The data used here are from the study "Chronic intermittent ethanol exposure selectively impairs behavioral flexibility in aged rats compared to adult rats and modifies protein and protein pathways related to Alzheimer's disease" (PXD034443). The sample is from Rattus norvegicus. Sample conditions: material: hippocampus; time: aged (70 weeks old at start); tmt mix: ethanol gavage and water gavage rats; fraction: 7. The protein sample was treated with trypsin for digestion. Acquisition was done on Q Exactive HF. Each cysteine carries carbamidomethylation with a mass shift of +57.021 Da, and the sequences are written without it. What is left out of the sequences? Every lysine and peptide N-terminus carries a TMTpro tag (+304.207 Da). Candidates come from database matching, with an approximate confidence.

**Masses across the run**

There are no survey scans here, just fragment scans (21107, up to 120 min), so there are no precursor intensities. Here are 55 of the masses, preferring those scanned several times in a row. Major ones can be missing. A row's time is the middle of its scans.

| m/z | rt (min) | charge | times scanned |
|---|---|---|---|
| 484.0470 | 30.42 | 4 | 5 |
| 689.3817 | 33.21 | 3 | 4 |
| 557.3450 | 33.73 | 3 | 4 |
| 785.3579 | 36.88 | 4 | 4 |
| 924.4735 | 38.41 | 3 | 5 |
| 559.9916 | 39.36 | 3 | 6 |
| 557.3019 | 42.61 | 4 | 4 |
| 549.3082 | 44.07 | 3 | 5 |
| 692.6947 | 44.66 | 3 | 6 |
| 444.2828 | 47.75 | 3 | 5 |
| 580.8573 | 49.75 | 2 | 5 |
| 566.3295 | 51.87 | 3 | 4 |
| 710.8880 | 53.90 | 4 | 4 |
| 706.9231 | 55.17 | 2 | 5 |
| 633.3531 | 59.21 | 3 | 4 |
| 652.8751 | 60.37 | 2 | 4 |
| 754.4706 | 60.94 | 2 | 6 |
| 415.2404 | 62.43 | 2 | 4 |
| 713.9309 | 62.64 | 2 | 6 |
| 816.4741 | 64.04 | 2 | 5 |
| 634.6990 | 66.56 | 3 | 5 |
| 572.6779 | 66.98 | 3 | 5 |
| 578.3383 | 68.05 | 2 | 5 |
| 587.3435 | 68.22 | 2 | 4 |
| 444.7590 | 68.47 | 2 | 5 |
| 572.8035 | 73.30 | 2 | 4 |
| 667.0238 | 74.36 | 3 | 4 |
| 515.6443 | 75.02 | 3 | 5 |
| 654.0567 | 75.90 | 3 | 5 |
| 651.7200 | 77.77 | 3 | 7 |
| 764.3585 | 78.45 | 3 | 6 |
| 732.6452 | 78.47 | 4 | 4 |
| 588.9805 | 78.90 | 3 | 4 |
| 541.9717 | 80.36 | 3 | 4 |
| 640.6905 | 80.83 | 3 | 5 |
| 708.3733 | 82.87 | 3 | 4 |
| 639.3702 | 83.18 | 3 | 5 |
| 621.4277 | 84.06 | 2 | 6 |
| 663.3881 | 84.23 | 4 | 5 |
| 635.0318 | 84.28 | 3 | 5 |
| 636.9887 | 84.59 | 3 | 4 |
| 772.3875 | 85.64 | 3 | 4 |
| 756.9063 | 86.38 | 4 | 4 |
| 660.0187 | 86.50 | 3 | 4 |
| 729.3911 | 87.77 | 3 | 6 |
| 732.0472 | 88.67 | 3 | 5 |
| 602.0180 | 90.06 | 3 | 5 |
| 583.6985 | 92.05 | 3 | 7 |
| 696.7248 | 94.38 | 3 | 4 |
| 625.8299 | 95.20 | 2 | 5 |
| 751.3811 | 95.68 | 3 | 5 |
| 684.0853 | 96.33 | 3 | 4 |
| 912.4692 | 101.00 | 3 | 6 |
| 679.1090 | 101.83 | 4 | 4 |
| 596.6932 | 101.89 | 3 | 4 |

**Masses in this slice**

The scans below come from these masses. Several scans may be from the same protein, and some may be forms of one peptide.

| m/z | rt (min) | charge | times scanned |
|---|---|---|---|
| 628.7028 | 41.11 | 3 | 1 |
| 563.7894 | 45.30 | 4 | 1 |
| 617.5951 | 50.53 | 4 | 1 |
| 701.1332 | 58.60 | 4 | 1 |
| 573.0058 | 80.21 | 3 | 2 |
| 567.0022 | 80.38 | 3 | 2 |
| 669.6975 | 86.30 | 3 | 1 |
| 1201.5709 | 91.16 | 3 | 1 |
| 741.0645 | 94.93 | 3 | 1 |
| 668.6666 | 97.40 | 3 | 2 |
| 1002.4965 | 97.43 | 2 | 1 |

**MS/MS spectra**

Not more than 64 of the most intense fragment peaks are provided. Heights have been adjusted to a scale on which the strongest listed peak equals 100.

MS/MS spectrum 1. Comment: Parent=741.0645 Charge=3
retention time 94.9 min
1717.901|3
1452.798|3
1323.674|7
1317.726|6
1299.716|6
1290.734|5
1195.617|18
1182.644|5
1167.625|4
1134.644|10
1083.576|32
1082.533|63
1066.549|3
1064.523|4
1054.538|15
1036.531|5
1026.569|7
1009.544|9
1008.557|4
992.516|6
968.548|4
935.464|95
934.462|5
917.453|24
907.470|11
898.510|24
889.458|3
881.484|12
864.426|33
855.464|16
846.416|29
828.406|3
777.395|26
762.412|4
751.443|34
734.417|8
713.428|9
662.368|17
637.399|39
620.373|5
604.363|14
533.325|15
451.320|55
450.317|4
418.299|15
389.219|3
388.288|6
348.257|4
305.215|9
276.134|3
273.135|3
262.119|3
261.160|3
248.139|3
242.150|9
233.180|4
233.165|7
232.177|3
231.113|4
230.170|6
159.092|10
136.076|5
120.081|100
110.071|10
Peptide: LDEN(deam)SAFLQFNWK (confidence 0.99)
Source protein: Spectrin alpha chain, non-erythrocytic 1 (Sptan1, P16086)
Ion assignments: 120.081: imm F, 935.464: b6, 1082.533: b7, 451.320: y1, 637.399: y2, 751.443: y3, 864.426: b5, 846.416: b5-H2O, 777.395: b4, 917.453: b6-H2O, 898.510: y4, 1195.617: b8, 662.368: b3, 533.325: b2, 418.299: b1, 1054.538: a7, 881.484: y4-NH3, 907.470: a6, 159.092: imm W, 242.150: int. LQ, 1009.544: y5-NH3, 305.215: intact tag, 734.417: y3-NH3, 1026.569: y5, 233.165: int. FL-CO, 1323.674: b9, 620.373: y2-NH3, 1064.523: b7-H2O, 1167.625: a8, 262.119: int. FN, 261.160: int. FL, 276.134: int. QF, 389.219: int. FLQ, 248.139: int. QF-CO

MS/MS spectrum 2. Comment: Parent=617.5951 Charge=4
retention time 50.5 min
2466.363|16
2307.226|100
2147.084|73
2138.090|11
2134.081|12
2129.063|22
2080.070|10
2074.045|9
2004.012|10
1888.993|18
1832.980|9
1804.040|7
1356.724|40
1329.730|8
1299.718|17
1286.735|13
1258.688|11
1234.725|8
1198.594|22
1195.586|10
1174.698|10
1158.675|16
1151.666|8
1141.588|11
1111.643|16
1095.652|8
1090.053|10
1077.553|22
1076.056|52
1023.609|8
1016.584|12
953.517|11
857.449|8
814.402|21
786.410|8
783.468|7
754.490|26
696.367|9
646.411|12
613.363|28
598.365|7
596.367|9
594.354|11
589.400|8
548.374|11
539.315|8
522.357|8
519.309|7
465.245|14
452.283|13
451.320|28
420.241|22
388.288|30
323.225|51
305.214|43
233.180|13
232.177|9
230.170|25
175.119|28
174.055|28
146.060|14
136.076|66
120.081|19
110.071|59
Peptide: DVCKPNEFDKFR (confidence 0.90)
Source protein: Protein Shroom2 (Shroom2, Q7TP36)
Ion assignments: 305.214: intact tag, 1356.724: y8, 175.119: y1, 754.490: y3, 420.241: b1, 120.081: imm F, 1111.643: b4, 1016.584: y5, 857.449: b9^2+, 519.309: b2

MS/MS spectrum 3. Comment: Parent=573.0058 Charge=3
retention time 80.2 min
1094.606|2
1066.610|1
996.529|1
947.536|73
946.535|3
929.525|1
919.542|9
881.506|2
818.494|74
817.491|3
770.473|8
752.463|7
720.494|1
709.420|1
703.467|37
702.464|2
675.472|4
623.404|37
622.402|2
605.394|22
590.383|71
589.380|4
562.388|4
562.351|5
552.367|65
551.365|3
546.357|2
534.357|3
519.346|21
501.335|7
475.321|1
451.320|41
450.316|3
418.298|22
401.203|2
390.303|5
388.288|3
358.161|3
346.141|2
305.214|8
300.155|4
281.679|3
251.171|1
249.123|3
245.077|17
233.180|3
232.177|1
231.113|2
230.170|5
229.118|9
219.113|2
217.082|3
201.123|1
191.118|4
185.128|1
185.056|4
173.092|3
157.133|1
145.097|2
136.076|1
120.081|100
Peptide: ITALDEFATK (confidence 0.99)
Source protein: Spectrin alpha chain, non-erythrocytic 1 (Sptan1, P16086)
Ion assignments: 120.081: imm F, 818.494: b5, 947.536: b6, 590.383: b3, 552.367: y2, 451.320: y1, 703.467: b4, 623.404: y3, 605.394: y3-H2O, 418.298: b1, 519.346: b2, 245.077: int. DE, 919.542: a6, 229.118: int. LD, 770.473: y4, 305.214: intact tag, 752.463: y4-H2O, 501.335: b2-H2O, 390.303: a1, 191.118: int. FA-CO, 562.388: a3, 300.155: int. ALD, 675.472: a4, 217.082: int. DE-CO, 173.092: int. TA, 534.357: y2-H2O, 358.161: int. LDE, 219.113: int. FA, 401.203: int. TALD, 145.097: int. TA-CO, 1094.606: b7, 881.506: y5-H2O, 157.133: int. AL-CO, 1066.610: a7, 996.529: y6-H2O, 185.128: int. AL, 929.525: b6-H2O, 201.123: int. LD-CO

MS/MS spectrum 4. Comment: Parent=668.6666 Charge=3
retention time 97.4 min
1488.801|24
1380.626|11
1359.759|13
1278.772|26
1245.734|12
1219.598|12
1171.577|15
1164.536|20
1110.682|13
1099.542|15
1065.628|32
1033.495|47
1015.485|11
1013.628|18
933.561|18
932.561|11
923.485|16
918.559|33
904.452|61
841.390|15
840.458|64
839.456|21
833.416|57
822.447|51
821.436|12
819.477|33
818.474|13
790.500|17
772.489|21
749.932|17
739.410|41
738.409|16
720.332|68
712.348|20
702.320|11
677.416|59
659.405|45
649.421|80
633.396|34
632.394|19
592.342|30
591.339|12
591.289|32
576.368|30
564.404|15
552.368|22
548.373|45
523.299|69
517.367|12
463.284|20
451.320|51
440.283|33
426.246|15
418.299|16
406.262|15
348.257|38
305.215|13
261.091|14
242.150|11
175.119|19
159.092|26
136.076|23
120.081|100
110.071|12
Peptide: TWFTMEALEETWR (confidence 0.99)
Source protein: Spectrin alpha chain, non-erythrocytic 1 (Sptan1, P16086)
Ion assignments: 120.081: imm F, 720.332: y5, 840.458: b4, 904.452: y7, 833.416: y6, 822.447: b4-H2O, 1033.495: y8, 739.410: b3, 591.289: y4, 592.342: b2, 159.092: imm W, 1164.536: y9, 175.119: y1, 406.262: b1, 1171.577: b7, 305.215: intact tag, 1015.485: y8-H2O, 702.320: y5-H2O

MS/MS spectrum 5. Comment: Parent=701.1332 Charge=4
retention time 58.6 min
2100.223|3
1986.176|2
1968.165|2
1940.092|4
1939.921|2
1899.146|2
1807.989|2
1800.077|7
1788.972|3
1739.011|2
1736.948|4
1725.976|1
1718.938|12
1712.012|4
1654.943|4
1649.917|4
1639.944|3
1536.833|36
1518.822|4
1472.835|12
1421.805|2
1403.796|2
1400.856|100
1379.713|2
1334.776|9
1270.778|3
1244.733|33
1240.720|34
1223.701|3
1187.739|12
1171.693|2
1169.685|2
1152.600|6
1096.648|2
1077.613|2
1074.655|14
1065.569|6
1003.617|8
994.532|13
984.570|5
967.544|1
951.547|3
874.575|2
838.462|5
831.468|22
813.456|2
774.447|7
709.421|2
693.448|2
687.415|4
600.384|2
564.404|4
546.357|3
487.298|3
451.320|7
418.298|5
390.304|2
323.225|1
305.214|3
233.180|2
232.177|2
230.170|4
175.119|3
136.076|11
Peptide: KHEALM(ox)SDLSAYGSSIQALR (confidence 0.99)
Source protein: Spectrin alpha chain, non-erythrocytic 1 (Sptan1, P16086)
Ion assignments: 1536.833: b8, 831.468: y8, 1074.655: b4, 994.532: y9, 1718.938: b10-H2O, 1472.835: b8-CH4SO, 1187.739: b5, 136.076: imm Y, 1334.776: b6, 1003.617: b3, 774.447: y7, 1152.600: y11, 1065.569: y10, 687.415: y6, 1736.948: b10, 1518.822: b8-H2O, 1649.917: b9, 1270.778: b6-CH4SO, 305.214: intact tag, 175.119: y1, 487.298: y4, 874.575: b2, 600.384: y5, 1807.989: b11, 1421.805: b7, 813.456: y8-H2O, 1403.796: b7-H2O

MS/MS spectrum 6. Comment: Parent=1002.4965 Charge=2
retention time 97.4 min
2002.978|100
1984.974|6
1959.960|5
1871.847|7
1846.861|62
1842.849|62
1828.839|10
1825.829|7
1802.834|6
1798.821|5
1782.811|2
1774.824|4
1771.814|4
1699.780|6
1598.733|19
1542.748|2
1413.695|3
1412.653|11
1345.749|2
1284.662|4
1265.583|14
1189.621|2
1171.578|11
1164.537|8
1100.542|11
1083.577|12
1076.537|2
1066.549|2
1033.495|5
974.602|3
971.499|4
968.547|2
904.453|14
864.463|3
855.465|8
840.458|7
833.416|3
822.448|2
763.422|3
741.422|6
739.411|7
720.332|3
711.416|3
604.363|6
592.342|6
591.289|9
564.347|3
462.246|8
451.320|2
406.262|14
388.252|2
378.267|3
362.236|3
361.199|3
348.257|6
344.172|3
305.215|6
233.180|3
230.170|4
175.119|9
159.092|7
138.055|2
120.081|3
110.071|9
The same neutral mass as scan 4, in a different charge state and at about the same time. Shared peaks include scan 4's b7, y1, y4, y5, y6, y7, y8 and y9.
Peptide: TWFTMEALEETWR (confidence 0.99)
Source protein: Spectrin alpha chain, non-erythrocytic 1 (Sptan1, P16086)
Ion assignments: 1598.733: y12, 904.453: y7, 406.262: b1, 1265.583: y10, 1412.653: y11, 1171.578: b7, 1100.542: b6, 591.289: y4, 175.119: y1, 462.246: y3, 1164.537: y9, 159.092: imm W, 840.458: b4, 739.411: b3, 592.342: b2, 305.215: intact tag, 1033.495: y8, 971.499: b5, 1284.662: b8, 1413.695: b9, 833.416: y6, 711.416: a3, 361.199: y2, 720.332: y5, 378.267: a1, 344.172: y2-NH3, 120.081: imm F, 564.347: a2, 1542.748: b10, 822.448: b4-H2O

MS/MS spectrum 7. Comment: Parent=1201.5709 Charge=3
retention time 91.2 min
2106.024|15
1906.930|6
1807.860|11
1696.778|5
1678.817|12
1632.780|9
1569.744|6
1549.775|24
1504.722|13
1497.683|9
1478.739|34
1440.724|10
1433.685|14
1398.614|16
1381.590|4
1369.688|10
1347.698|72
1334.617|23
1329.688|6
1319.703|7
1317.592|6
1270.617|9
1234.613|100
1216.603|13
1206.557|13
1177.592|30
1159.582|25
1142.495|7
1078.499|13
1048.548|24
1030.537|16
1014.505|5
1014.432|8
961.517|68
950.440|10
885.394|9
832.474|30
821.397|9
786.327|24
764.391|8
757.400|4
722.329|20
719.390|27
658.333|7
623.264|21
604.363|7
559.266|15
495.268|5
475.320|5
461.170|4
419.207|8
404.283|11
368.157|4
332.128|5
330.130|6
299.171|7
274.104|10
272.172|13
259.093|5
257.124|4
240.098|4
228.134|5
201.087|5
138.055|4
Peptide: VAEDLESEGLMAEEVQAVQQQEVYGM(ox)M(ox)PR (confidence 0.99)
Source protein: Spectrin alpha chain, non-erythrocytic 1 (Sptan1, P16086)
Ion assignments: 1234.613: b9, 1347.698: b10, 961.517: b6, 1478.739: b11, 832.474: b5, 1177.592: b8, 719.390: b4, 1159.582: b8-H2O, 786.327: y6, 1549.775: b12, 1048.548: b7, 1334.617: y11-CH4SO, 623.264: y5, 722.329: y6-CH4SO, 1030.537: b7-H2O, 1398.614: y11, 2106.024: b17, 559.266: y5-CH4SO, 1433.685: y12-CH4SO, 1504.722: y13-CH4SO, 1078.499: y9-CH4SO, 1206.557: y10-CH4SO, 1216.603: b9-H2O, 272.172: y2, 1678.817: b13, 404.283: b1, 1807.860: b14, 950.440: y8-CH4SO, 274.104: int. SEG, 821.397: y7-CH4SO, 1632.780: y14-CH4SO, 1497.683: y12, 885.394: y7, 1014.432: y8, 419.207: y3, 604.363: b3, 1142.495: y9, 1319.703: a10, 299.171: int. VQA, 1906.930: b15, 1329.688: b10-H2O, 330.130: int. AEE, 1696.778: y14, 228.134: int. VQ, 201.087: int. AE, 475.320: b2, 259.093: int. EE, 332.128: int. MAE, 1381.590: y11-NH3, 461.170: int. MAEE, 257.124: int. QQ

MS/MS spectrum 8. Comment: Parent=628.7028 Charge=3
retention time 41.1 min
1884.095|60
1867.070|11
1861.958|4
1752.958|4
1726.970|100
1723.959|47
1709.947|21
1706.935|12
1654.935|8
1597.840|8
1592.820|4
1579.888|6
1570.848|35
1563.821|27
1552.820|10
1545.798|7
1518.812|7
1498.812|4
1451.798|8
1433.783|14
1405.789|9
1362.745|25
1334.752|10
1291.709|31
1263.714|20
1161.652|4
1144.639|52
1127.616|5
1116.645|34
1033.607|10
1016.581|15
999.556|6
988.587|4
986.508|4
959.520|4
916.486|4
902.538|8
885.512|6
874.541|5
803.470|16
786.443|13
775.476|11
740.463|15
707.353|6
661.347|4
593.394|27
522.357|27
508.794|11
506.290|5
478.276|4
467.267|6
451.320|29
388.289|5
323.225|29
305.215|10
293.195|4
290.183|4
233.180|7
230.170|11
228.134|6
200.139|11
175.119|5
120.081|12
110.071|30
Peptide: RVNEVNQFAAK (confidence 0.99)
Source protein: Spectrin alpha chain, non-erythrocytic 1 (Sptan1, P16086)
Ion assignments: 1884.095: precursor, 1144.639: b7, 1116.645: a7, 1291.709: b8, 451.320: y1, 593.394: y3, 522.357: y2, 1362.745: b9, 1263.714: a8, 803.470: b4, 740.463: y4, 1016.581: b6, 1433.783: b10, 786.443: b4-NH3, 120.081: imm F, 508.794: b6^2+, 775.476: a4, 305.215: intact tag, 1334.752: a9, 1405.789: y10-H2O, 902.538: b5, 999.556: b6-NH3, 885.512: b5-NH3, 1127.616: b7-NH3, 874.541: a5, 988.587: a6

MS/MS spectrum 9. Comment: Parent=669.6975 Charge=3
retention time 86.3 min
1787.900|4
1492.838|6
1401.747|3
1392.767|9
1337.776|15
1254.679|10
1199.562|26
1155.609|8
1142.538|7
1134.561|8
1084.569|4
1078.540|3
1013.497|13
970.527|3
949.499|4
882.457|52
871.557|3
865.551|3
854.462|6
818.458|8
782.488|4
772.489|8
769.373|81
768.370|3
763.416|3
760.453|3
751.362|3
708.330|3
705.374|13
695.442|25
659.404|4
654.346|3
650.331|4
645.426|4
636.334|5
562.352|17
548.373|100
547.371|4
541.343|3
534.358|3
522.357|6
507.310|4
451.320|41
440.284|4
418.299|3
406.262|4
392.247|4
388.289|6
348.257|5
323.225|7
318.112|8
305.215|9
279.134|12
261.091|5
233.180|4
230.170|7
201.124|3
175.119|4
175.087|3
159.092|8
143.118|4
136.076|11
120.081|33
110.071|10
Peptide: TTM(ox)DLMEGIFPK (confidence 0.99)
Source protein: Protein Shroom2 (Shroom2, Q7TP36)
Ion assignments: 548.373: y2, 769.373: b4, 882.457: b5, 451.320: y1, 120.081: imm F, 1199.562: b8, 695.442: y3, 705.374: b4-CH4SO, 1013.497: b6, 305.215: intact tag, 318.112: int. MEG, 818.458: b5-CH4SO, 1142.538: b7, 854.462: a5, 261.091: int. ME, 636.334: b3-H2O, 406.262: b1, 507.310: b2, 949.499: b6-CH4SO, 1078.540: b7-CH4SO, 654.346: b3, 751.362: b4-H2O, 865.551: y5

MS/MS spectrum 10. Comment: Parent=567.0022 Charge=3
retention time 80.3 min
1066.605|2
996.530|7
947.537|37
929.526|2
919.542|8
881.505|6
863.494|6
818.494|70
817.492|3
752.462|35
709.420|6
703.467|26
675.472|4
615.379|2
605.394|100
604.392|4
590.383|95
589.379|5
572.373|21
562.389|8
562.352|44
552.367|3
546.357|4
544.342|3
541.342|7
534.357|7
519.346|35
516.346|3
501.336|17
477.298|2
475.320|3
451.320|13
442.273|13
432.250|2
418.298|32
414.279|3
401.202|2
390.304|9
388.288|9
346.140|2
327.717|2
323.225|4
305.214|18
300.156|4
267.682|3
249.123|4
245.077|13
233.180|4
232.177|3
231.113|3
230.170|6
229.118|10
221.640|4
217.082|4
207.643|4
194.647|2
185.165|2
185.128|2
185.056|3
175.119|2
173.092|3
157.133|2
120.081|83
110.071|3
Against scan 3, this peptide measures about 18.01 Da lighter. Recurring here: that scan's b1, b2, b3, b4, b5, b6 and y1. Moved by the same mass: scan 3's y2 to 534.357, y3 to 605.394, y4 to 752.462.
Peptide: ITALDEFAT(-h2o)K (confidence 0.90)
Source protein: Spectrin alpha chain, non-erythrocytic 1 (Sptan1, P16086)
Ion assignments: 605.394: y3, 590.383: b3, 120.081: imm F, 818.494: b5, 947.537: b6, 519.346: b2, 752.462: y4, 418.298: b1, 703.467: b4, 572.373: b3-H2O, 305.214: intact tag, 501.336: b2-H2O, 245.077: int. DE, 451.320: y1, 229.118: int. LD, 390.304: a1, 562.389: a3, 919.542: a6, 996.530: y6, 534.357: y2, 881.505: y5, 863.494: y5-H2O, 675.472: a4, 300.156: int. ALD, 217.082: int. DE-CO, 267.682: y2^2+, 516.346: y2-H2O, 173.092: int. TA, 432.250: y5-H2O^2+, 157.133: int. AL-CO, 185.128: int. AL, 929.526: b6-H2O, 401.202: int. TALD

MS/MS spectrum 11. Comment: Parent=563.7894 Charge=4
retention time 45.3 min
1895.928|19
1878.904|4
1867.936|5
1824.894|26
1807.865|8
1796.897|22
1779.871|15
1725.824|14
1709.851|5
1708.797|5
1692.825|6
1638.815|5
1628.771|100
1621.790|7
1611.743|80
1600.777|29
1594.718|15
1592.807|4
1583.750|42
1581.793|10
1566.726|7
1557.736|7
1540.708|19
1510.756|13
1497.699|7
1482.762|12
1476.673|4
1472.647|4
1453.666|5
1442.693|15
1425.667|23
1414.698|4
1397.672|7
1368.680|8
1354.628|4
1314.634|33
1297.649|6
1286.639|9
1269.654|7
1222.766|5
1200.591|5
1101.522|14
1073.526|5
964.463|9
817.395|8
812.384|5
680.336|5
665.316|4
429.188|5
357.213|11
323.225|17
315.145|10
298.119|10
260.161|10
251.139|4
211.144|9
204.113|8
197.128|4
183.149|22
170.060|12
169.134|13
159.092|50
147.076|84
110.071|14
Peptide: WQNVHFHCSGAPVAPLQ (confidence 0.99)
Source protein: Calcium/calmodulin-dependent protein kinase type II subunit beta (Camk2b, P08413)
Ion assignments: 1628.771: b11, 147.076: y1, 1611.743: b11-NH3, 159.092: imm W, 1600.777: a11, 1824.894: b13, 1796.897: a13, 183.149: int. PL-CO, 1540.708: b10-NH3, 1895.928: b14, 1725.824: b12, 110.071: imm H, 169.134: int. PV-CO, 357.213: y3, 260.161: y2, 211.144: int. PL, 1807.865: b13-NH3, 817.395: y15^2+, 1557.736: b10, 1867.936: a14, 1708.797: b12-NH3, 197.128: int. PV, 1878.904: b14-NH3

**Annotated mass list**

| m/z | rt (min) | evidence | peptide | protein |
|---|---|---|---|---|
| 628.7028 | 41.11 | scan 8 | RVNEVNQFAAK | Sptan1 |
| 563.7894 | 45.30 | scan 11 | WQNVHFHCSGAPVAPLQ | Camk2b |
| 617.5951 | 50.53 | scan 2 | DVCKPNEFDKFR | Shroom2 |
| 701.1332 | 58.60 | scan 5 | KHEALM(ox)SDLSAYGSSIQALR | Sptan1 |
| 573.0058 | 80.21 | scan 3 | ITALDEFATK | Sptan1 |
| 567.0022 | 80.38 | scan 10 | ITALDEFAT(-h2o)K | Sptan1 |
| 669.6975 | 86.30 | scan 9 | TTM(ox)DLMEGIFPK | Shroom2 |
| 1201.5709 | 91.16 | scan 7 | VAEDLESEGLMAEEVQAVQQQEVYGM(ox)M(ox)PR | Sptan1 |
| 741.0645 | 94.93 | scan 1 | LDEN(deam)SAFLQFNWK | Sptan1 |
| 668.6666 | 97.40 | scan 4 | TWFTMEALEETWR | Sptan1 |
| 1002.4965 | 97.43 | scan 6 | TWFTMEALEETWR | Sptan1 |

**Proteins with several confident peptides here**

- Scans 1, 3, 4, 5, 6, 7, 8 and 10: 6 peptides of Spectrin alpha chain, non-erythrocytic 1 (Sptan1, P16086). These scans cover residues 204-214, 523-532, 931-950, 1153-1181, 1972-1984 and 2168-2180 of its 2472 residues.
- Scans 2 and 9: 2 peptides of Protein Shroom2 (Shroom2, Q7TP36). These scans cover residues 1117-1128 and 1285-1296 of its 1423 residues.